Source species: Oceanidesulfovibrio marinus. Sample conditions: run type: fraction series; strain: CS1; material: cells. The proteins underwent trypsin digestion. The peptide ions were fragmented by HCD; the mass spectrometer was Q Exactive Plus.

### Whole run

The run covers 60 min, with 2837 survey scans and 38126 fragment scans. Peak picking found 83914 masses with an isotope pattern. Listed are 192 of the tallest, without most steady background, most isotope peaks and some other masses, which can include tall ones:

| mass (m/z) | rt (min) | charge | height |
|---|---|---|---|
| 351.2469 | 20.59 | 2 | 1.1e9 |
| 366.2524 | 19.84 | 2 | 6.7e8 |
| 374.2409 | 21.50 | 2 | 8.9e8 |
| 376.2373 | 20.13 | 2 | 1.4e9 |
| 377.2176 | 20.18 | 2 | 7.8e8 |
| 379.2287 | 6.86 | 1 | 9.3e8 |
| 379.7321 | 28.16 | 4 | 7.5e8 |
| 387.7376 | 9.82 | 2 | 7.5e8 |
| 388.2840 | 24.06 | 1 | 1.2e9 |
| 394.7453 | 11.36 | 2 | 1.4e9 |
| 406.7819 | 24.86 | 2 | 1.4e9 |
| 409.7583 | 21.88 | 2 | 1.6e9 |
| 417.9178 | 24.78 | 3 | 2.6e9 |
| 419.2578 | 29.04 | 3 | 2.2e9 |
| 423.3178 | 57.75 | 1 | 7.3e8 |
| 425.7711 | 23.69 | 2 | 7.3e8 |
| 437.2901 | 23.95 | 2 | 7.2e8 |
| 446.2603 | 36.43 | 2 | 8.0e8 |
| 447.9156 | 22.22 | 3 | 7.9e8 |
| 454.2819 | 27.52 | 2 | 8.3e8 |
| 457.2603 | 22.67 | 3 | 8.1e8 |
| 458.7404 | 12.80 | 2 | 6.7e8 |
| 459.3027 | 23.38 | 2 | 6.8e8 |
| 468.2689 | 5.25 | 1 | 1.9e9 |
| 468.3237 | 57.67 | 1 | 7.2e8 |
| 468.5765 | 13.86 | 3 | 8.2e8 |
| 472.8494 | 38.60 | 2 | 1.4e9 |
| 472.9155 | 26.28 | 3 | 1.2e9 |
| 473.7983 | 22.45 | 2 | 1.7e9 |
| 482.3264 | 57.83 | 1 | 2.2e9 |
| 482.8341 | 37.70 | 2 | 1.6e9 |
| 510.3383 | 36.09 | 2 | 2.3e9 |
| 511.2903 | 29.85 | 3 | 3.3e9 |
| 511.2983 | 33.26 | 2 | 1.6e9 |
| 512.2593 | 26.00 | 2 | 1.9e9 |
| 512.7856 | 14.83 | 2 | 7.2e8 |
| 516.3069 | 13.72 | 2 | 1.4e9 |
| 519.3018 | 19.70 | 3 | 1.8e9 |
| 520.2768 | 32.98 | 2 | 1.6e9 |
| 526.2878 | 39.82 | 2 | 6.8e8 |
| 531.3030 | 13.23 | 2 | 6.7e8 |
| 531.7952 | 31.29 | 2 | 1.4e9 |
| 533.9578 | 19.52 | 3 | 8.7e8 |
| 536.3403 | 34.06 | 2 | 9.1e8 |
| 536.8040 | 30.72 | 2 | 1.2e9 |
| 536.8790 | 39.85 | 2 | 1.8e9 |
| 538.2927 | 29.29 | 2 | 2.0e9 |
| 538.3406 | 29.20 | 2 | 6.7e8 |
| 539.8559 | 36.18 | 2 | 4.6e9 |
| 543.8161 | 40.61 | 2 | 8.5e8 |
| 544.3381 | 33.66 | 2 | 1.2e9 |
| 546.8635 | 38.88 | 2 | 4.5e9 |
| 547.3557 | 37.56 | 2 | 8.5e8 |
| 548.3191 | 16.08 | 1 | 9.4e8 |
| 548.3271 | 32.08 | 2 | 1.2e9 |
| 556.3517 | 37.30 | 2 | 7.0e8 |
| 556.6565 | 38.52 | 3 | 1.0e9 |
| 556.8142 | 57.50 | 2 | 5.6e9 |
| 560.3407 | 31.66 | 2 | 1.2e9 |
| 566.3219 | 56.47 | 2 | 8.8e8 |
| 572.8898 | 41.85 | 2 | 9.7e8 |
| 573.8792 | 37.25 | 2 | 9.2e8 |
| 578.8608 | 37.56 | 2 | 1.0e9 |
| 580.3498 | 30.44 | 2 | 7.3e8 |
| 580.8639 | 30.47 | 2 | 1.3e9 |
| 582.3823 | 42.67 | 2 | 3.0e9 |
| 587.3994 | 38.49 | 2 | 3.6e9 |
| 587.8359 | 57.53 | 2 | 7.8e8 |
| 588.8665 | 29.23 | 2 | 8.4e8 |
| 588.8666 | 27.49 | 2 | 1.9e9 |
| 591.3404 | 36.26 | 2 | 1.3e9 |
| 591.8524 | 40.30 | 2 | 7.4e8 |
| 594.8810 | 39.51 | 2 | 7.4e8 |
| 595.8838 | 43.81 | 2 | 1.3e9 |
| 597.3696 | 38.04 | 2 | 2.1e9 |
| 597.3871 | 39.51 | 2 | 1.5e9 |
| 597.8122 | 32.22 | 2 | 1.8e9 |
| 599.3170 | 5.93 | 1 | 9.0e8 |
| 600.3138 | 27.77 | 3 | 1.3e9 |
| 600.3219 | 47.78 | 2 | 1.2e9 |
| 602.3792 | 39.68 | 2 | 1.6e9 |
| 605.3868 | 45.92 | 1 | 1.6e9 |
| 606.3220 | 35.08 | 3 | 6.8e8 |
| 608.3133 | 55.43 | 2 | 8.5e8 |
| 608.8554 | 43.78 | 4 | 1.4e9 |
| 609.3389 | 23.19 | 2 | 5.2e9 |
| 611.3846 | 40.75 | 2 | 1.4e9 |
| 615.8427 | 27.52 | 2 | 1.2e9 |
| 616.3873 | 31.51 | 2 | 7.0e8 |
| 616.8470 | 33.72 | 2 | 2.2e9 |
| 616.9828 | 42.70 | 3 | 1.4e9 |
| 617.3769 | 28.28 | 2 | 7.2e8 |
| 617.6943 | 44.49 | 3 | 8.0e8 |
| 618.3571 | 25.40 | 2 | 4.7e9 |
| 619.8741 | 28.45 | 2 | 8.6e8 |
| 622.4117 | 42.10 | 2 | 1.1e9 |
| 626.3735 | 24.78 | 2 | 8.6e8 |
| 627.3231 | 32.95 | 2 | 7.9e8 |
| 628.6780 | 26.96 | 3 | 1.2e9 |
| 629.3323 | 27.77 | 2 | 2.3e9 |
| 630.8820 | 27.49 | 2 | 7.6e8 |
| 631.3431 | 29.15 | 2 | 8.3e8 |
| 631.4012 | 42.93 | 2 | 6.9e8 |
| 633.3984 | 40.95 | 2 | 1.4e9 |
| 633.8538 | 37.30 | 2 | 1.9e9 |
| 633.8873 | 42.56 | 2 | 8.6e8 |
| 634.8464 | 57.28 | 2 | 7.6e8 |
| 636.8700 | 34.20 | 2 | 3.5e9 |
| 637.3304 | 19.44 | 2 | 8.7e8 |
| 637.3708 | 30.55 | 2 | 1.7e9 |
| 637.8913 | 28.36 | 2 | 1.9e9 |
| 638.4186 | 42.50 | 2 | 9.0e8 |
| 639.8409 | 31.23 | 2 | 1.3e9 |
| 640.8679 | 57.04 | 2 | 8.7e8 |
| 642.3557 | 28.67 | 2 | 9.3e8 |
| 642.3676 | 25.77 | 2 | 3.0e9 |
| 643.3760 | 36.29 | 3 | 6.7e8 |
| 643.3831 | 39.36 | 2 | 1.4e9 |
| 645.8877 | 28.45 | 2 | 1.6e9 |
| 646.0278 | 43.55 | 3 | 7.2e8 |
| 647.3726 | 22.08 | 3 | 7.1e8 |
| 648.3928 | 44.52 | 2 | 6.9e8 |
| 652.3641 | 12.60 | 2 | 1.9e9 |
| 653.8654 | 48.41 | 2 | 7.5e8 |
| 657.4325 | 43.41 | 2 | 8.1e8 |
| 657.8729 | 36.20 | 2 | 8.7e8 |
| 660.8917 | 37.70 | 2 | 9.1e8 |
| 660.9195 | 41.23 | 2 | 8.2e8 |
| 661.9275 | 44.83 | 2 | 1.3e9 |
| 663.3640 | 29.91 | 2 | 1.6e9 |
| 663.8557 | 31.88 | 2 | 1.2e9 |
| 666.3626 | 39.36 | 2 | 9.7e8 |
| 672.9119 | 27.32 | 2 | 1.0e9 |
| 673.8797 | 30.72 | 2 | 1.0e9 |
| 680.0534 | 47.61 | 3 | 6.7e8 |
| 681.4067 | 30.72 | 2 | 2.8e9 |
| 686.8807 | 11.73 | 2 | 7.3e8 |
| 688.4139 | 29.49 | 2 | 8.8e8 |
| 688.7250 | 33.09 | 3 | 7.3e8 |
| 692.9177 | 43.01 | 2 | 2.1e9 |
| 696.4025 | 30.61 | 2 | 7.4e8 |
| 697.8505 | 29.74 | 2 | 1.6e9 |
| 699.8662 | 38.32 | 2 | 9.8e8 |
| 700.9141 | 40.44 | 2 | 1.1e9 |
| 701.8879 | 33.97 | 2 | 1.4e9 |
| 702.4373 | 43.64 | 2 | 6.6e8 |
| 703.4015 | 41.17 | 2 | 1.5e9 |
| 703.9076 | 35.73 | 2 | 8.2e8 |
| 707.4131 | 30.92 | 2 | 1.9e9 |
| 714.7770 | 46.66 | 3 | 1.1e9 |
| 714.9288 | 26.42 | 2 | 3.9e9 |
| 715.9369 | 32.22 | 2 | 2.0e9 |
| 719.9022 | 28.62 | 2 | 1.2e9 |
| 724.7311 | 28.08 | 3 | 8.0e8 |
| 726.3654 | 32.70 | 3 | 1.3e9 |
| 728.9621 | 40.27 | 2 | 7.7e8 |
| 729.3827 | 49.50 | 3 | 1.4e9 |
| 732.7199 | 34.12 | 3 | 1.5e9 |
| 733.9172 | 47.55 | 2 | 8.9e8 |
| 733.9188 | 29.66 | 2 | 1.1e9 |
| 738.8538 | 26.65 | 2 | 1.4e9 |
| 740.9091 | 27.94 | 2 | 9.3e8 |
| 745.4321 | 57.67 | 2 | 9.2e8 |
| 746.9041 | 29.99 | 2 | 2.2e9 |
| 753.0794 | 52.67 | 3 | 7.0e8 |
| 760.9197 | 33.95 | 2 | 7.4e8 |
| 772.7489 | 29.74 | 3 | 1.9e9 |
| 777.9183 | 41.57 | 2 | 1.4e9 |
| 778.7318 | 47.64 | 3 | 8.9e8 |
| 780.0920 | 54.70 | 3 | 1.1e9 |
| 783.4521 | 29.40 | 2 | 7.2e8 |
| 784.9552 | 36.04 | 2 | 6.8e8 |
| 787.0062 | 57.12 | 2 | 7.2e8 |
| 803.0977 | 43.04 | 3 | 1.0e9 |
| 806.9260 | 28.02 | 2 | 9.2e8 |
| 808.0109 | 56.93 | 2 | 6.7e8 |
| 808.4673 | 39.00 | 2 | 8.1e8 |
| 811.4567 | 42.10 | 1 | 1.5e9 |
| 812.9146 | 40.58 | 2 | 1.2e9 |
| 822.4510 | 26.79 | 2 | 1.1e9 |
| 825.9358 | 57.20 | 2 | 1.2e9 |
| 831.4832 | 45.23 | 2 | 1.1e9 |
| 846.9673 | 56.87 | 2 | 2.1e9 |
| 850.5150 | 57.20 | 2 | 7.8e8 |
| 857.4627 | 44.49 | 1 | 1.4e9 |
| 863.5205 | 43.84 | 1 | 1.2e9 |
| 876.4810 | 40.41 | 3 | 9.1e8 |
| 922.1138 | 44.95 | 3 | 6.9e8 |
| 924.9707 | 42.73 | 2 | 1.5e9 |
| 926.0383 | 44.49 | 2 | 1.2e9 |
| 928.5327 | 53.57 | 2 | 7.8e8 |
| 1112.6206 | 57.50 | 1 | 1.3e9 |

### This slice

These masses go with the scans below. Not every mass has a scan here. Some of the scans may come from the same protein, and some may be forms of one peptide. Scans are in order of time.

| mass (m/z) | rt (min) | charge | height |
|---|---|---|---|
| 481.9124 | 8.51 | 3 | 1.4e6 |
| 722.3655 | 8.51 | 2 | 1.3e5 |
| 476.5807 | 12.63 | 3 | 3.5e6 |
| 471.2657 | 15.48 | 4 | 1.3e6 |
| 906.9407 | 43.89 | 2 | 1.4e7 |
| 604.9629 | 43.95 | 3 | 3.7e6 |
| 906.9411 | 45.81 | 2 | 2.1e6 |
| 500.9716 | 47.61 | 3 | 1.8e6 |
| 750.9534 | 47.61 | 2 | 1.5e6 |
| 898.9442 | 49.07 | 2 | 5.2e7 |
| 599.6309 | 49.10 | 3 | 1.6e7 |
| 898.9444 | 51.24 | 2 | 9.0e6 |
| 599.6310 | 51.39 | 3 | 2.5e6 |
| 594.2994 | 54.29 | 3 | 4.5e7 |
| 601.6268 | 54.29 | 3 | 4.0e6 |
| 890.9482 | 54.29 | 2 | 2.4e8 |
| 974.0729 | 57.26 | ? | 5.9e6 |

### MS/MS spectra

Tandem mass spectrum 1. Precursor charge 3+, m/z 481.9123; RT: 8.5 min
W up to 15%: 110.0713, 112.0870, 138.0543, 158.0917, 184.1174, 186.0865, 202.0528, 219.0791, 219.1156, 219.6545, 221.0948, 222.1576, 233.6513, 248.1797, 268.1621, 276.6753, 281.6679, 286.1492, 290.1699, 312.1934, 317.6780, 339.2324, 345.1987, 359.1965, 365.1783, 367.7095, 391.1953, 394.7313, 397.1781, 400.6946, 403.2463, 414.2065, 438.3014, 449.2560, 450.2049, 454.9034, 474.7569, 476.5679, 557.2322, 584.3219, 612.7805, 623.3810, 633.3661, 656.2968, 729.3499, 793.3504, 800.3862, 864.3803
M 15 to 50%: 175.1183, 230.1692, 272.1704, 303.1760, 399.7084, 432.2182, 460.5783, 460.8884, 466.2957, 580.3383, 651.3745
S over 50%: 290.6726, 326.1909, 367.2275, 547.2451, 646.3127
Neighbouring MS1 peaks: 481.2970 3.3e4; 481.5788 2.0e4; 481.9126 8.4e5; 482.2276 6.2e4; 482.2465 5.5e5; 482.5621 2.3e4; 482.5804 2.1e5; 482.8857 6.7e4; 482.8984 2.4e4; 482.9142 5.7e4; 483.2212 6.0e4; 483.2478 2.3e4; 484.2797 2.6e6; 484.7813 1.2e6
Matches: {"[+229.1629]-HVNAM[+15.9949]VDEQR": "99%"}
Source protein: Trigger factor (tig, A0A6P1ZGE1)
Assigned peaks: 175.1183 is y1, 303.1760 is y2, 432.2182 is y3, 547.2451 is y4, 646.3127 is y5, 793.3504 is y6, 397.1781 is y6^2, 864.3803 is y7, 367.2275 is b1, 184.1174 is b1^2, 466.2957 is b2, 233.6513 is b2^2, 580.3383 is b3, 290.6726 is b3^2, 651.3745 is b4, 326.1909 is b4^2, 399.7084 is b5^2, 158.0917 is y1-NH3, 286.1492 is y2-NH3, 414.2065 is y3-H2O, 729.3499 is y6-CH4SO, 365.1783 is y6-CH4SO^2, 800.3862 is y7-CH4SO, 281.6679 is b3-H2O^2, 633.3661 is b4-H2O, 317.6780 is b4-NH3^2, 391.1953 is b5-NH3^2, 339.2324 is a1, 438.3014 is a2, 623.3810 is a4, 460.5783 is precursor-CH4SO^3, 186.0865 is int NA, 219.0791 is int AM[+15.9949], 110.0713 is imm. H, 112.0870 is imm. R-NH3, 230.1692 is whole tag

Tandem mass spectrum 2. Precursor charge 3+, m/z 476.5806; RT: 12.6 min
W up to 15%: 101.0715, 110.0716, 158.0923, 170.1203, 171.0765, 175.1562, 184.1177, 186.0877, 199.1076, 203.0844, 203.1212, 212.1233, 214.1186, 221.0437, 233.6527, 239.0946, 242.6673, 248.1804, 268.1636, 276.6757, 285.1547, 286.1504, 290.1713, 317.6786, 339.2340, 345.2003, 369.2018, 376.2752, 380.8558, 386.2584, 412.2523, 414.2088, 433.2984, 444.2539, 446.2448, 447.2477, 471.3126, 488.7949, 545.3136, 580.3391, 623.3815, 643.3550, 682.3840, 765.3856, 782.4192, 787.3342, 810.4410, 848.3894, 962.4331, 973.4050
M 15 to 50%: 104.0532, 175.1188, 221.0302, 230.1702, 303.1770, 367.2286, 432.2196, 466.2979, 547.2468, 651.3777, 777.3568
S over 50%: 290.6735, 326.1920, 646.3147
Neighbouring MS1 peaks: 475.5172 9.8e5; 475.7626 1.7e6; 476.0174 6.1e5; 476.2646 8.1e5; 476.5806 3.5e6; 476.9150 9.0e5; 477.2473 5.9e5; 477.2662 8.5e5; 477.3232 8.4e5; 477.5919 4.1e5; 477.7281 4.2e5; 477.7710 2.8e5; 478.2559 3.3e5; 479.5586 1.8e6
Relative to scan 1, the neutral mass is about 16.00 Da lighter. The peaks in common include that scan's b3^2, b4, b4^2, y1, y2, y3, y4 and y5. Shifted by that mass: scan 1's y6 to 777.3568, y7 to 848.3894.
Matches: {"[+229.1629]-HVNAMVDEQR": "99%"}
Source protein: Trigger factor (tig, A0A6P1ZGE1)
Assigned peaks: 175.1188 is y1, 303.1770 is y2, 432.2196 is y3, 547.2468 is y4, 646.3147 is y5, 777.3568 is y6, 848.3894 is y7, 962.4331 is y8, 367.2286 is b1, 184.1177 is b1^2, 466.2979 is b2, 233.6527 is b2^2, 580.3391 is b3, 290.6735 is b3^2, 651.3777 is b4, 326.1920 is b4^2, 782.4192 is b5, 158.0923 is y1-NH3, 286.1504 is y2-NH3, 414.2088 is y3-H2O, 317.6786 is b4-NH3^2, 765.3856 is b5-NH3, 339.2340 is a1, 623.3815 is a4, 186.0877 is int NA, 203.0844 is int AM, 214.1186 is int VN, 285.1547 is int VNA, 101.0715 is imm. Q, 104.0532 is imm. M, 110.0716 is imm. H, 230.1702 is whole tag

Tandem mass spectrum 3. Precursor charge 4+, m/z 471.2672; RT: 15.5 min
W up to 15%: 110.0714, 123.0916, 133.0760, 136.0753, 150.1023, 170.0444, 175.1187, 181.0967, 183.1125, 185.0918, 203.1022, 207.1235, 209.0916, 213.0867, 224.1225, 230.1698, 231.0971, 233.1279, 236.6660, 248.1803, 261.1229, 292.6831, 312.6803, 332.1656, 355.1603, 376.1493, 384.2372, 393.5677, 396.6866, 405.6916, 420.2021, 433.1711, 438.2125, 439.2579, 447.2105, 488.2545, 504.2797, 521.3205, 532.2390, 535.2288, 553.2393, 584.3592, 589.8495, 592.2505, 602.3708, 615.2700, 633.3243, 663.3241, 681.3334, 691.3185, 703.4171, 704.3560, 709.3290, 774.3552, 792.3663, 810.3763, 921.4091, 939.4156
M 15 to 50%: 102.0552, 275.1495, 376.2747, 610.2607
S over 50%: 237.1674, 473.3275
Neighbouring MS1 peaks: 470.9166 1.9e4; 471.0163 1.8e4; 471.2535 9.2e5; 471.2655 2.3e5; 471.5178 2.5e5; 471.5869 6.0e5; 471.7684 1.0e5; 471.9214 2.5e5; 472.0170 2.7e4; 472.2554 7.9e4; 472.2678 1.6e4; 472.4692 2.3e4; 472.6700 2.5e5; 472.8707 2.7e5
Matches: {"[+229.1629]-EEVK[+229.1629]PHAEELSR": "90%"}
Source protein: Trigger factor (tig, A0A6P1ZGE1)
Assigned peaks: 175.1187 is y1, 504.2797 is y4, 633.3243 is y5, 704.3560 is y6, 488.2545 is b2, 521.3205 is b5^2, 589.8495 is b6^2, 393.5677 is b6^3, 102.0552 is imm. E, 110.0714 is imm. H, 230.1698 is whole tag

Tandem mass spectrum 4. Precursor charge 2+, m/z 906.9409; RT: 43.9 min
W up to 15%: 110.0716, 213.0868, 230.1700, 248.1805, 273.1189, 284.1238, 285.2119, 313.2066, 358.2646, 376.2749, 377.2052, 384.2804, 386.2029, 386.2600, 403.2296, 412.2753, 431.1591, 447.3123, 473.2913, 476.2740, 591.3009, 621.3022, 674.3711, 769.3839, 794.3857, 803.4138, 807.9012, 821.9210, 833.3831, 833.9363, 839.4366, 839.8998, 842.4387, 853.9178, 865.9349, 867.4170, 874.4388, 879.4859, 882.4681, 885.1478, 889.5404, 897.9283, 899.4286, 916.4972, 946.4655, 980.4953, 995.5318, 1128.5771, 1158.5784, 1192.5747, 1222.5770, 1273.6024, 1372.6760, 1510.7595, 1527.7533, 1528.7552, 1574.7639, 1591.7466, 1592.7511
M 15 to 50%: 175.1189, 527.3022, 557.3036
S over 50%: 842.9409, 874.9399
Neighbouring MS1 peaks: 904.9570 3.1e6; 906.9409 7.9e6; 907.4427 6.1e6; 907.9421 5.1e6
Matches: {"[+229.1629]-M[+15.9949]VDFEIPDAM[+15.9949]LDR": "99%"}
Source protein: Trigger factor (tig, A0A6P1ZGE1)
Assigned peaks: 175.1189 is y1, 403.2296 is y3, 621.3022 is y5, 833.3831 is y7, 946.4655 is y8, 1222.5770 is y10, 377.2052 is b1, 476.2740 is b2, 591.3009 is b3, 867.4170 is b5, 980.4953 is b6, 1192.5747 is b8, 273.1189 is y2-NH3, 386.2029 is y3-NH3, 557.3036 is y5-CH4SO, 769.3839 is y7-CH4SO, 882.4681 is y8-CH4SO, 1158.5784 is y10-CH4SO, 1273.6024 is y11-CH4SO, 1372.6760 is y12-CH4SO, 412.2753 is b2-CH4SO, 527.3022 is b3-CH4SO, 674.3711 is b4-CH4SO, 803.4138 is b5-CH4SO, 916.4972 is b6-CH4SO, 1128.5771 is b8-CH4SO, 1574.7639 is b12-CH4SO, 874.9399 is precursor-CH4SO^2, 897.9283 is precursor-H2O^2, 230.1700 is whole tag

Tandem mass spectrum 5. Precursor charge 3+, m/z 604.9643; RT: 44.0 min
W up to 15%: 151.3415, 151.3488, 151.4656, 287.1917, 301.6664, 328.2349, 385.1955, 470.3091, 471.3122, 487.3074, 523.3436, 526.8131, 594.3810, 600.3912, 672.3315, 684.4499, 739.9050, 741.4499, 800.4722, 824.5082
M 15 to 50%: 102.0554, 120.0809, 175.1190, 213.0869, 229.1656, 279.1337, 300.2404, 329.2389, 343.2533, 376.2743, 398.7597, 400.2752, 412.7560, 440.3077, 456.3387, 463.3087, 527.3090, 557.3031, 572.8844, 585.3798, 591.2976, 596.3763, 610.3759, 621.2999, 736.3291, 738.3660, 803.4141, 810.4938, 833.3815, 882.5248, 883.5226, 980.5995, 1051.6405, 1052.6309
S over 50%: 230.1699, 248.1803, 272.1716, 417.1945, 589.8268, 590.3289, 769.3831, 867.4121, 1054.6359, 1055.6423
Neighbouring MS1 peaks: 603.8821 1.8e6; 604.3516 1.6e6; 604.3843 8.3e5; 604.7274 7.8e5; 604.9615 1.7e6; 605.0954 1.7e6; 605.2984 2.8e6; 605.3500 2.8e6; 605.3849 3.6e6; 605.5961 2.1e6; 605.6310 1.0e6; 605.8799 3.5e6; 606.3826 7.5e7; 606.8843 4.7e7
The same neutral mass as scan 4, in a different charge state and at about the same time. The peaks in common include that scan's b3, b5, y1, y5 and y7.
Matches: {"[+229.1629]-M[+15.9949]VDFEIPDAM[+15.9949]LDR": "99%"}
Source protein: Trigger factor (tig, A0A6P1ZGE1)
Assigned peaks: 175.1190 is y1, 621.2999 is y5, 736.3291 is y6, 833.3815 is y7, 417.1945 is y7^2, 591.2976 is b3, 738.3660 is b4, 867.4121 is b5, 557.3031 is y5-CH4SO, 672.3315 is y6-CH4SO, 769.3831 is y7-CH4SO, 385.1955 is y7-CH4SO^2, 803.4141 is b5-CH4SO, 102.0554 is imm. E, 120.0809 is imm. F, 230.1699 is whole tag
Another precursor seems to contribute: [+229.1629]-GLSLFSK[+229.1629], charge 2, m/z 605.38; its peaks: 376.2743 is y1, 400.2752 is b2, 463.3087 is y2, 487.3074 is b3, 600.3912 is b4, 610.3759 is y3, 810.4938 is y5

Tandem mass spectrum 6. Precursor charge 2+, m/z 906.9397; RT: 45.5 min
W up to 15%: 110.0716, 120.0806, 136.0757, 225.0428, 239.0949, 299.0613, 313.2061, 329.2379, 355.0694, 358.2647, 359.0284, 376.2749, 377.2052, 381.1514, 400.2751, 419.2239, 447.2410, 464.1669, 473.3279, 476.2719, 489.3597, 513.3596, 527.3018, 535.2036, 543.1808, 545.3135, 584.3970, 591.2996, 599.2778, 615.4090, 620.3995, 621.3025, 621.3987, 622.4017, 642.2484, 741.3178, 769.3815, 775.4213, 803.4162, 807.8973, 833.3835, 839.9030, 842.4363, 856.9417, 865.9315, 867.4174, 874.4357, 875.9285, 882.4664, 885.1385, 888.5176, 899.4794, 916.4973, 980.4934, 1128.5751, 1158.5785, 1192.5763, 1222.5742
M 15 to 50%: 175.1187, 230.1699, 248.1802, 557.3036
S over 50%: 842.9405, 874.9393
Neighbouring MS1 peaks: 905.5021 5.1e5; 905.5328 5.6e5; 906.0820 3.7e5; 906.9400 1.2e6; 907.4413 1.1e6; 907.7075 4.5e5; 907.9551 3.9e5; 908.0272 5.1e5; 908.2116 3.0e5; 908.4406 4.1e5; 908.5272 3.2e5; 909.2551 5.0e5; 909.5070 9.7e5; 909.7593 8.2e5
The same precursor as scan 4, but 2 min later. The peaks in common include that scan's b3, b5, b6, b8, y1, y5, y7 and y10.
Matches: {"[+229.1629]-M[+15.9949]VDFEIPDAM[+15.9949]LDR": "90%"}
Source protein: Trigger factor (tig, A0A6P1ZGE1)
Assigned peaks: 175.1187 is y1, 621.3025 is y5, 833.3835 is y7, 1222.5742 is y10, 377.2052 is b1, 476.2719 is b2, 591.2996 is b3, 867.4174 is b5, 980.4934 is b6, 1192.5763 is b8, 557.3036 is y5-CH4SO, 769.3815 is y7-CH4SO, 882.4664 is y8-CH4SO, 1158.5785 is y10-CH4SO, 527.3018 is b3-CH4SO, 803.4162 is b5-CH4SO, 916.4973 is b6-CH4SO, 1128.5751 is b8-CH4SO, 874.9393 is precursor-CH4SO^2, 120.0806 is imm. F, 230.1699 is whole tag

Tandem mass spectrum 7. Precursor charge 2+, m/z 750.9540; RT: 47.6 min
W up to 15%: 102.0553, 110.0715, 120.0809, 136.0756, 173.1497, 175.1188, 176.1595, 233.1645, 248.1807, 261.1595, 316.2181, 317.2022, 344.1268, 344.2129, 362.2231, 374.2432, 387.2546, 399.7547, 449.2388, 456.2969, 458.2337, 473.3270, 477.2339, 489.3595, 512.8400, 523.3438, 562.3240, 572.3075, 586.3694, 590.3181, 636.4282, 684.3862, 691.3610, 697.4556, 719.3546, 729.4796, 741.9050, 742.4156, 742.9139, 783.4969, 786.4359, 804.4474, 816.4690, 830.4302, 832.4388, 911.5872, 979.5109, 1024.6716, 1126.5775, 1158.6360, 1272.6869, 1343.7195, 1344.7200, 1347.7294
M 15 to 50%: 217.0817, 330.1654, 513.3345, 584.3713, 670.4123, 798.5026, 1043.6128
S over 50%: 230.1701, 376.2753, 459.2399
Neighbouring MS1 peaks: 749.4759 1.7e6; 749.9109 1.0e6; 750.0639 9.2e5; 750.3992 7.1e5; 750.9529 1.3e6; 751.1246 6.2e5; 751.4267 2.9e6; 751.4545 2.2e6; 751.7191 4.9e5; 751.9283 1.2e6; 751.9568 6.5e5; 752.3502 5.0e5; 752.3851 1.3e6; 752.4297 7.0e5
Matches: {"SEIFLLTLAHK[+229.1629]": "99%"}
Source protein: Trigger factor (tig, A0A6P1ZGE1)
Assigned peaks: 376.2753 is y1, 513.3345 is y2, 584.3713 is y3, 697.4556 is y4, 798.5026 is y5, 399.7547 is y5^2, 911.5872 is y6, 456.2969 is y6^2, 1024.6716 is y7, 512.8400 is y7^2, 586.3694 is y8^2, 217.0817 is b2, 330.1654 is b3, 477.2339 is b4, 590.3181 is b5, 804.4474 is b7, 572.3075 is b5-H2O, 786.4359 is b7-H2O, 449.2388 is a4, 562.3240 is a5, 374.2432 is int IFL, 102.0553 is imm. E, 110.0715 is imm. H, 120.0809 is imm. F, 230.1701 is whole tag

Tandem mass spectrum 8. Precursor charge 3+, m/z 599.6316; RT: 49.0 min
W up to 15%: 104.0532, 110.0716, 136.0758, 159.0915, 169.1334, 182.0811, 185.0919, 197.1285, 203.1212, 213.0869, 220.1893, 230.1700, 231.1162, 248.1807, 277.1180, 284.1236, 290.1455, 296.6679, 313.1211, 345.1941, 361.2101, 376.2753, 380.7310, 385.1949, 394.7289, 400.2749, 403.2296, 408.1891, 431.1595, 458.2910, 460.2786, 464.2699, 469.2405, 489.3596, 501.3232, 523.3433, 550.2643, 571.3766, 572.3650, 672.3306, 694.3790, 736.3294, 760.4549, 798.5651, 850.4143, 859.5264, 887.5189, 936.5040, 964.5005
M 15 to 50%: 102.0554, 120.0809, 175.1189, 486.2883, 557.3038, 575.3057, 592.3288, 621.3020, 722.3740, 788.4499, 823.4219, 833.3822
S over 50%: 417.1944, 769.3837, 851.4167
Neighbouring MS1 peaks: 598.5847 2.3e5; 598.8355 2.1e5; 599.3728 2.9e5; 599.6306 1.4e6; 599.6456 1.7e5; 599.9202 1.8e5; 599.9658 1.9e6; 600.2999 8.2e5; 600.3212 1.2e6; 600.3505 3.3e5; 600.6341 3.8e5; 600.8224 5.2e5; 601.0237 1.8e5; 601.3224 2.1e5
Against scan 6, this peptide measures about 15.99 Da lighter. Shared peaks include that scan's y1, y5 and y7. Moved by the same mass: scan 6's b1 to 361.2101, b2 to 460.2786, b3 to 575.3057, b5 to 851.4167, b6 to 964.5005.
Matches: {"[+229.1629]-MVDFEIPDAM[+15.9949]LDR": "99%"}
Source protein: Trigger factor (tig, A0A6P1ZGE1)
Assigned peaks: 175.1189 is y1, 290.1455 is y2, 403.2296 is y3, 550.2643 is y4, 621.3020 is y5, 736.3294 is y6, 833.3822 is y7, 417.1944 is y7^2, 361.2101 is b1, 460.2786 is b2, 575.3057 is b3, 722.3740 is b4, 851.4167 is b5, 964.5005 is b6, 557.3038 is y5-CH4SO, 672.3306 is y6-CH4SO, 769.3837 is y7-CH4SO, 385.1949 is y7-CH4SO^2, 408.1891 is y7-H2O^2, 694.3790 is a4, 823.4219 is a5, 936.5040 is a6, 185.0919 is int PD-CO, 213.0869 is int PD, 277.1180 is int FE, 284.1236 is int PDA, 431.1595 is int PDAM[+15.9949], 102.0554 is imm. E, 104.0532 is imm. M, 120.0809 is imm. F, 230.1700 is whole tag

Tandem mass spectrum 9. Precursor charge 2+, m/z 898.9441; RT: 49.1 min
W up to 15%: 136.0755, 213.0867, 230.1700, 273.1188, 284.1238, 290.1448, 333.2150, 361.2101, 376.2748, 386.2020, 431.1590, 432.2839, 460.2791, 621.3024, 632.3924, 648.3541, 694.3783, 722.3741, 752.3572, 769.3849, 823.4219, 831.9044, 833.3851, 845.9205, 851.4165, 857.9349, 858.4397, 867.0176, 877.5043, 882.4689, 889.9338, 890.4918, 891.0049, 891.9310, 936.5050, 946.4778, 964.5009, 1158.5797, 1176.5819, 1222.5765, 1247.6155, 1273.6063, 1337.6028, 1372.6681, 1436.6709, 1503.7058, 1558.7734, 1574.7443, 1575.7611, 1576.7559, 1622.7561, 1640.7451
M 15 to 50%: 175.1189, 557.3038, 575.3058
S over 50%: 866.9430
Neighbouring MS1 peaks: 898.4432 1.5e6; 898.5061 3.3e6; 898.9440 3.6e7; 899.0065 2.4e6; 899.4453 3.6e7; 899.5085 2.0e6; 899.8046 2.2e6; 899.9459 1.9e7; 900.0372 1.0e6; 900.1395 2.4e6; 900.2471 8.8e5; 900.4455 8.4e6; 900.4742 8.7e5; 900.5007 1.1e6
The same neutral mass as scan 8, in a different charge state and at about the same time. Recurring here: scan 8's b3, b4, b5, b6, y1, y2, y5 and y7.
Matches: {"[+229.1629]-MVDFEIPDAM[+15.9949]LDR": "99%"}
Source protein: Trigger factor (tig, A0A6P1ZGE1)
Assigned peaks: 175.1189 is y1, 290.1448 is y2, 621.3024 is y5, 833.3851 is y7, 1222.5765 is y10, 1337.6028 is y11, 1436.6709 is y12, 361.2101 is b1, 460.2791 is b2, 575.3058 is b3, 722.3741 is b4, 851.4165 is b5, 964.5009 is b6, 1176.5819 is b8, 1247.6155 is b9, 1622.7561 is b12, 273.1188 is y2-NH3, 386.2020 is y3-NH3, 557.3038 is y5-CH4SO, 769.3849 is y7-CH4SO, 882.4689 is y8-CH4SO, 1273.6063 is y11-CH4SO, 1372.6681 is y12-CH4SO, 1158.5797 is b8-H2O, 1558.7734 is b12-CH4SO, 333.2150 is a1, 432.2839 is a2, 694.3783 is a4, 823.4219 is a5, 936.5050 is a6, 866.9430 is precursor-CH4SO^2, 889.9338 is precursor-H2O^2, 213.0867 is int PD, 284.1238 is int PDA, 431.1590 is int PDAM[+15.9949], 230.1700 is whole tag

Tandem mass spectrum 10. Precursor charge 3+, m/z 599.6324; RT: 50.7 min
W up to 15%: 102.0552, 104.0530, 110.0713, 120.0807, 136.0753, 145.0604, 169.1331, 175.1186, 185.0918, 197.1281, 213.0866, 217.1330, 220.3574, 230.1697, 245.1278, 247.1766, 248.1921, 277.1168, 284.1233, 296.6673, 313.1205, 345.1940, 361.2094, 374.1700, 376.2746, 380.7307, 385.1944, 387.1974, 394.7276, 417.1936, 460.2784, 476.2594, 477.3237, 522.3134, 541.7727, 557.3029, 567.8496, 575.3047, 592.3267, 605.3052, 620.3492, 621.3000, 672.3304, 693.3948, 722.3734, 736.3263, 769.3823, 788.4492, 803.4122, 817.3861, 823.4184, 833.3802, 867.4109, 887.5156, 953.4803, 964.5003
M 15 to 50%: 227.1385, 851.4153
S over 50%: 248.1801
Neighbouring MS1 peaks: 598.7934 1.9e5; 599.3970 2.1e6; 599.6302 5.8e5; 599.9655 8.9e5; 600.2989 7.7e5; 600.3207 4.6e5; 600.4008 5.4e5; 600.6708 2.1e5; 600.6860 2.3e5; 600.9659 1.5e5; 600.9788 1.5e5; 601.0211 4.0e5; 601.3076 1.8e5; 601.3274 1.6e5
Same neutral mass as scan 9, at another charge, but 2 min later. Recurring here: that scan's b2, b3, b4, b5, b6, y1, y5 and y7.
Matches: {"[+229.1629]-MVDFEIPDAM[+15.9949]LDR": "99%"}
Source protein: Trigger factor (tig, A0A6P1ZGE1)
Assigned peaks: 175.1186 is y1, 621.3000 is y5, 736.3263 is y6, 833.3802 is y7, 417.1936 is y7^2, 361.2094 is b1, 460.2784 is b2, 575.3047 is b3, 722.3734 is b4, 851.4153 is b5, 964.5003 is b6, 557.3029 is y5-CH4SO, 672.3304 is y6-CH4SO, 769.3823 is y7-CH4SO, 385.1944 is y7-CH4SO^2, 823.4184 is a5, 284.1233 is int PDA, 102.0552 is imm. E, 104.0530 is imm. M, 120.0807 is imm. F, 230.1697 is whole tag

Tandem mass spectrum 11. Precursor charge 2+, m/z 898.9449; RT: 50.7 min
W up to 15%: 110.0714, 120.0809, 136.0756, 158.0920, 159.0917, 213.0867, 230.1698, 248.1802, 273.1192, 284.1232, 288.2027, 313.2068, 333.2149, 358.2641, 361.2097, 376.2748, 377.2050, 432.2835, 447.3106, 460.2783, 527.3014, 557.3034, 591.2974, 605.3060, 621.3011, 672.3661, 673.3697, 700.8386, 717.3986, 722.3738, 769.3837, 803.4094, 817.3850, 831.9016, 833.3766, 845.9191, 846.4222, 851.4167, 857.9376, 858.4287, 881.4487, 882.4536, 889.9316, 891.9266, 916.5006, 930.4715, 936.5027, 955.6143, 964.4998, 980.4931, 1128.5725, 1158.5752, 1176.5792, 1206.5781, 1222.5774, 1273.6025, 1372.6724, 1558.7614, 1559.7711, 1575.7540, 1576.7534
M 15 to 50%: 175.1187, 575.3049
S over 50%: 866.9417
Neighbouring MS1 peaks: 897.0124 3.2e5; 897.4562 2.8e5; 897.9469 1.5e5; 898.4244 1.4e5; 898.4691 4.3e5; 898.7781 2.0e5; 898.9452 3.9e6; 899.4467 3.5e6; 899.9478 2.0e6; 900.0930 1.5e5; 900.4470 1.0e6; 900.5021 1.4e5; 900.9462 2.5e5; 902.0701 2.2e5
The same neutral mass as scan 10, at another charge and at about the same time. Shared peaks include that scan's b2, b3, b4, b5, b6, y1, y5 and y7.
Matches: {"[+229.1629]-MVDFEIPDAM[+15.9949]LDR": "99%"}
Source protein: Trigger factor (tig, A0A6P1ZGE1)
Assigned peaks: 175.1187 is y1, 621.3011 is y5, 833.3766 is y7, 1222.5774 is y10, 361.2097 is b1, 460.2783 is b2, 575.3049 is b3, 722.3738 is b4, 851.4167 is b5, 964.4998 is b6, 1176.5792 is b8, 158.0920 is y1-NH3, 273.1192 is y2-NH3, 557.3034 is y5-CH4SO, 769.3837 is y7-CH4SO, 1273.6025 is y11-CH4SO, 1372.6724 is y12-CH4SO, 1158.5752 is b8-H2O, 1558.7614 is b12-CH4SO, 333.2149 is a1, 432.2835 is a2, 936.5027 is a6, 866.9417 is precursor-CH4SO^2, 889.9316 is precursor-H2O^2, 284.1232 is int PDA, 120.0809 is imm. F, 230.1698 is whole tag, 1559.7711 is b12-CH4SO 13C

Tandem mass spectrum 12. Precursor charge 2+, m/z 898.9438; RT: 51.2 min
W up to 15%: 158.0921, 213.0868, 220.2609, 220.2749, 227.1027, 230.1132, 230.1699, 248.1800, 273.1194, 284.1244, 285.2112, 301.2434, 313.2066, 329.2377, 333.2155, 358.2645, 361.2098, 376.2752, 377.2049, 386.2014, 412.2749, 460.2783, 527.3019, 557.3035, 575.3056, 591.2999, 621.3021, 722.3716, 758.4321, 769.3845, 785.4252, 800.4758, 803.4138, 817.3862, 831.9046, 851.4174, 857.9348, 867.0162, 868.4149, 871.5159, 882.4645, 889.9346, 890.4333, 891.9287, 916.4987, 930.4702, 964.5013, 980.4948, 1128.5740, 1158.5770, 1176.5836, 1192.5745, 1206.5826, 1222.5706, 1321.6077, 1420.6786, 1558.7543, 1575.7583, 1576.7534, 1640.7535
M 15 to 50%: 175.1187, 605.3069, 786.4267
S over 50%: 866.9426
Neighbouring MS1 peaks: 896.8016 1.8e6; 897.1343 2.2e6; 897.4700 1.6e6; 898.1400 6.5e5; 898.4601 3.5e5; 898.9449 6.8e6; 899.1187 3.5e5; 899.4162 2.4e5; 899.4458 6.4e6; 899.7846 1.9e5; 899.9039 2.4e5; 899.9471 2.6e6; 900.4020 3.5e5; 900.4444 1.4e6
Compared with scan 6, the neutral mass is about 15.99 Da lighter. Recurring here: that scan's b1, b3, b6, b8 and y1. Moved by the same mass: that scan's y5 to 605.3069, y7 to 817.3862, y10 to 1206.5826.
Matches: {"[+229.1629]-M[+15.9949]VDFEIPDAMLDR": "95%"}
Source protein: Trigger factor (tig, A0A6P1ZGE1)
Assigned peaks: 175.1187 is y1, 605.3069 is y5, 817.3862 is y7, 930.4702 is y8, 1206.5826 is y10, 1321.6077 is y11, 1420.6786 is y12, 377.2049 is b1, 591.2999 is b3, 980.4948 is b6, 1192.5745 is b8, 158.0921 is y1-NH3, 273.1194 is y2-NH3, 386.2014 is y3-NH3, 412.2749 is b2-CH4SO, 527.3019 is b3-CH4SO, 803.4138 is b5-CH4SO, 916.4987 is b6-CH4SO, 1128.5740 is b8-CH4SO, 1558.7543 is b12-CH4SO, 866.9426 is precursor-CH4SO^2, 889.9346 is precursor-H2O^2, 890.4333 is precursor-NH3^2, 284.1244 is int PDA, 230.1699 is whole tag

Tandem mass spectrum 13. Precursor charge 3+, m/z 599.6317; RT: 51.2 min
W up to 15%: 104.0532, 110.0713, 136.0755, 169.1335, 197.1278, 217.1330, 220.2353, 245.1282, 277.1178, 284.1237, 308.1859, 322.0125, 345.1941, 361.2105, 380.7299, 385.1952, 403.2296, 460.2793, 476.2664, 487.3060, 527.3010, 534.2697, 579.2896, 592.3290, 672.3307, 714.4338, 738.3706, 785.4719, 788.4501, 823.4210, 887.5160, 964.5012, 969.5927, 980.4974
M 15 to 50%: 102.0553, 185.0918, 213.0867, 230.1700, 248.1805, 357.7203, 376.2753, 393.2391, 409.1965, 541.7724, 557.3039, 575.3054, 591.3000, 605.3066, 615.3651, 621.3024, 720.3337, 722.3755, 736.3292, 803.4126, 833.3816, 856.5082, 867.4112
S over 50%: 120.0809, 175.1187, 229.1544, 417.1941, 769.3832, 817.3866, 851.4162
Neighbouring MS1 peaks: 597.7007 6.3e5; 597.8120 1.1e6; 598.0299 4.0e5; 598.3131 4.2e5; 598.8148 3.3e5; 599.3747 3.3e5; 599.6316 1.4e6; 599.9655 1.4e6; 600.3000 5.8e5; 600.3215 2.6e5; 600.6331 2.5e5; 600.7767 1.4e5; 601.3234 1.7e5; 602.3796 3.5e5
The same precursor as scan 8, but 2 min later. Shared peaks include scan 8's b5, b6, y1, y3, y5, y6, y7 and y7^2.
Matches: {"[+229.1629]-MVDFEIPDAM[+15.9949]LDR": "90%", "[+229.1629]-M[+15.9949]VDFEIPDAMLDR": "10%"}
Source protein: Trigger factor (tig, A0A6P1ZGE1)
Assigned peaks for the first candidate: 175.1187 is y1, 403.2296 is y3, 621.3024 is y5, 736.3292 is y6, 833.3816 is y7, 417.1941 is y7^2, 361.2105 is b1, 460.2793 is b2, 575.3054 is b3, 722.3755 is b4, 851.4162 is b5, 964.5012 is b6, 557.3039 is y5-CH4SO, 672.3307 is y6-CH4SO, 769.3832 is y7-CH4SO, 385.1952 is y7-CH4SO^2, 823.4210 is a5, 284.1237 is int PDA, 102.0553 is imm. E, 104.0532 is imm. M, 120.0809 is imm. F, 230.1700 is whole tag

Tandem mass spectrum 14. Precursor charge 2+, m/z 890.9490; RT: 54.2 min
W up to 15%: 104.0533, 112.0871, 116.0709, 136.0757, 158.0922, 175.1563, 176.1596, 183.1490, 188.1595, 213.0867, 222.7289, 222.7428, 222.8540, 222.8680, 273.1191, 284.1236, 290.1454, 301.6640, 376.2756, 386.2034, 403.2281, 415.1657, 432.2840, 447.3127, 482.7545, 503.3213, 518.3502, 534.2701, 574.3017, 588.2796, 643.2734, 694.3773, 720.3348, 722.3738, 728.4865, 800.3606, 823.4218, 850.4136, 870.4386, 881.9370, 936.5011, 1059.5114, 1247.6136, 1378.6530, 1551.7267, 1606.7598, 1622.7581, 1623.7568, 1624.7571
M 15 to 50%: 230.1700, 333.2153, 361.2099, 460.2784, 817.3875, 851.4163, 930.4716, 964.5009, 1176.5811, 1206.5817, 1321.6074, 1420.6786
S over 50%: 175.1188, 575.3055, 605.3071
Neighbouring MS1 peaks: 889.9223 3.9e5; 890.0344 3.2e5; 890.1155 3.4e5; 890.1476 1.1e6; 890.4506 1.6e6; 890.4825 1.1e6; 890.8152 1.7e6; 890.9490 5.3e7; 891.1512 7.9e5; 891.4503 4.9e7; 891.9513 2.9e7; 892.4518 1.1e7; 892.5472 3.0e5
Against scan 8, this peptide measures about 15.99 Da lighter. The peaks in common include that scan's b2, b3, b4, b5, b6, y1, y2 and y3. Moved by the same mass: scan 8's y4 to 534.2701, y5 to 605.3071, y6 to 720.3348, y7 to 817.3875.
Matches: {"[+229.1629]-MVDFEIPDAMLDR": "99%"}
Source protein: Trigger factor (tig, A0A6P1ZGE1)
Assigned peaks: 175.1188 is y1, 290.1454 is y2, 403.2281 is y3, 534.2701 is y4, 605.3071 is y5, 720.3348 is y6, 817.3875 is y7, 930.4716 is y8, 1059.5114 is y9, 1206.5817 is y10, 1321.6074 is y11, 1420.6786 is y12, 361.2099 is b1, 460.2784 is b2, 575.3055 is b3, 722.3738 is b4, 851.4163 is b5, 964.5009 is b6, 1176.5811 is b8, 1247.6136 is b9, 1378.6530 is b10, 1606.7598 is b12, 158.0922 is y1-NH3, 273.1191 is y2-NH3, 386.2034 is y3-NH3, 588.2796 is y5-NH3, 800.3606 is y7-NH3, 333.2153 is a1, 432.2840 is a2, 694.3773 is a4, 823.4218 is a5, 936.5011 is a6, 881.9370 is precursor-H2O^2, 213.0867 is int PD, 284.1236 is int PDA, 415.1657 is int PDAM, 643.2734 is int PDAMLD, 104.0533 is imm. M, 112.0871 is imm. R-NH3, 230.1700 is whole tag

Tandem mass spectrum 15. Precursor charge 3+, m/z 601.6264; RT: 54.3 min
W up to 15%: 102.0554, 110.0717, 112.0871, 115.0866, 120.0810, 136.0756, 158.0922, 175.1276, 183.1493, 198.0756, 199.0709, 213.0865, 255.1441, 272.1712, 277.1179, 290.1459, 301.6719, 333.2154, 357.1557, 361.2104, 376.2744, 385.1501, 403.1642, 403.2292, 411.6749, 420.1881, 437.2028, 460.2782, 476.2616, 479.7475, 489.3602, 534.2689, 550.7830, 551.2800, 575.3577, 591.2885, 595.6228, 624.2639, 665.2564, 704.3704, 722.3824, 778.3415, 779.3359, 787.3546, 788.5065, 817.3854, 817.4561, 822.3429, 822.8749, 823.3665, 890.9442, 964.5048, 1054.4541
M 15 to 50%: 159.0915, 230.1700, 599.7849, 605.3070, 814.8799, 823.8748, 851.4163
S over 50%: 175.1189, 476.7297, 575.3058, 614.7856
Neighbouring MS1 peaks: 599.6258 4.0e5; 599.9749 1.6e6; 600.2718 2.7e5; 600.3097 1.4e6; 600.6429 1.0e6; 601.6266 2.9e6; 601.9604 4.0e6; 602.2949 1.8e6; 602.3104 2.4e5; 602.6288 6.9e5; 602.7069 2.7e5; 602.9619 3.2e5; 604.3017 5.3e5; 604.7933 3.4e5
Compared with scan 14, the neutral mass is about 21.97 Da heavier. Shared peaks include that scan's b3, b5, b6, y1, y2, y3, y4 and y5.
Matches: {"[+229.1629]-MVDFEIPDAMLDR and a sodium ion in place of a proton (+21.982 Da), position not fixed by the fragments": "90%"}
Source protein: Trigger factor (tig, A0A6P1ZGE1)
Assigned peaks: 175.1189 is y1, 290.1459 is y2, 403.2292 is y3, 534.2689 is y4, 605.3070 is y5, 420.1881 is y7^2, 476.7297 is y8^2, 614.7856 is y10^2, 361.2104 is b1, 460.2782 is b2, 575.3058 is b3, 851.4163 is b5, 964.5048 is b6, 158.0922 is y1-NH3, 822.3429 is y7-NH3, 411.6749 is y7-NH3^2, 704.3704 is b4-H2O, 333.2154 is a1, 595.6228 is precursor-H2O^3, 277.1179 is int FE, 665.2564 is int PD[+21.9819]AMLD, 102.0554 is imm. E, 112.0871 is imm. R-NH3, 120.0810 is imm. F, 230.1700 is whole tag

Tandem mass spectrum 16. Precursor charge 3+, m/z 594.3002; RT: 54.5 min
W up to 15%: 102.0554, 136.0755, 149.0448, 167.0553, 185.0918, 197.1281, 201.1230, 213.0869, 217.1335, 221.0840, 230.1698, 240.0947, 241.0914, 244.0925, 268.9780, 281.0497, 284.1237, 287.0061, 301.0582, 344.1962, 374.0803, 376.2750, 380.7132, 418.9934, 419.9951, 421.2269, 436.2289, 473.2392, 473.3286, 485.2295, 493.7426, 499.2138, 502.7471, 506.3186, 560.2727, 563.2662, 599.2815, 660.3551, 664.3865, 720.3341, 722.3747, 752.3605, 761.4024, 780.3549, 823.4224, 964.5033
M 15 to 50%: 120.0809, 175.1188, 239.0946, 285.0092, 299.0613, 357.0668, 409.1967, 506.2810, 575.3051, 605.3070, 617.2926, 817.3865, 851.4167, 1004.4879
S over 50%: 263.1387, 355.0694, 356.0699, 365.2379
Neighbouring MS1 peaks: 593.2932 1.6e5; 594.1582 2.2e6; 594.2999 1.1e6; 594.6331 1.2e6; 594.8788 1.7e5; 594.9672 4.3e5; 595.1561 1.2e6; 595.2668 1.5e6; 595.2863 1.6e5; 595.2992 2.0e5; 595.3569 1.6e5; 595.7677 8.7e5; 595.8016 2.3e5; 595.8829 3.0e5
Same neutral mass as scan 14, in a different charge state and at about the same time. Recurring here: scan 14's b3, b4, b5, b6, y1, y5, y6 and y7.
Matches: {"[+229.1629]-MVDFEIPDAMLDR": "99%"}
Source protein: Trigger factor (tig, A0A6P1ZGE1)
Assigned peaks: 175.1188 is y1, 605.3070 is y5, 720.3341 is y6, 817.3865 is y7, 409.1967 is y7^2, 575.3051 is b3, 722.3747 is b4, 851.4167 is b5, 964.5033 is b6, 823.4224 is a5, 102.0554 is imm. E, 120.0809 is imm. F, 230.1698 is whole tag

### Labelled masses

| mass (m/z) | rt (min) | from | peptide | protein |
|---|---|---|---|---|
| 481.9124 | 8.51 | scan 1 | [+229.1629]-HVNAM[+15.9949]VDEQR | tig |
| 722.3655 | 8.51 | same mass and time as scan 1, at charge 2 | [+229.1629]-HVNAM[+15.9949]VDEQR | tig |
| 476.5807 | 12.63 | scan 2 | [+229.1629]-HVNAMVDEQR | tig |
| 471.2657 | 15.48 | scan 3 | [+229.1629]-EEVK[+229.1629]PHAEELSR | tig |
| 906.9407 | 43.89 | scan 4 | [+229.1629]-M[+15.9949]VDFEIPDAM[+15.9949]LDR | tig |
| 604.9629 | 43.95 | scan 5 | [+229.1629]-M[+15.9949]VDFEIPDAM[+15.9949]LDR | tig |
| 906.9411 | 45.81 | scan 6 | [+229.1629]-M[+15.9949]VDFEIPDAM[+15.9949]LDR | tig |
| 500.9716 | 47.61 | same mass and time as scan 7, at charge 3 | SEIFLLTLAHK[+229.1629] | tig |
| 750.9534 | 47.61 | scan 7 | SEIFLLTLAHK[+229.1629] | tig |
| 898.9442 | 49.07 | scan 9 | [+229.1629]-MVDFEIPDAM[+15.9949]LDR | tig |
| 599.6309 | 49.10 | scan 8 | [+229.1629]-MVDFEIPDAM[+15.9949]LDR | tig |
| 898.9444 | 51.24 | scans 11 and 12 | [+229.1629]-MVDFEIPDAM[+15.9949]LDR | tig |
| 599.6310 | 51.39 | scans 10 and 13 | [+229.1629]-MVDFEIPDAM[+15.9949]LDR | tig |
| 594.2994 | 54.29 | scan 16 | [+229.1629]-MVDFEIPDAMLDR | tig |
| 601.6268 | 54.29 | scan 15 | [+229.1629]-MVDFEIPDAMLDR + a sodium ion in place of a proton (+21.982 Da) (site open) | tig |
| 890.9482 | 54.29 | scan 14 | [+229.1629]-MVDFEIPDAMLDR | tig |
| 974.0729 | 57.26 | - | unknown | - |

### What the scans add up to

- Scans 1, 2, 3, 4, 5, 6, 7, 8, 9, 10, 11, 12, 13, 14, 15 and 16: 4 peptides of Trigger factor (tig, A0A6P1ZGE1). These scans cover residues 299-321 and 343-365 of its 451 residues.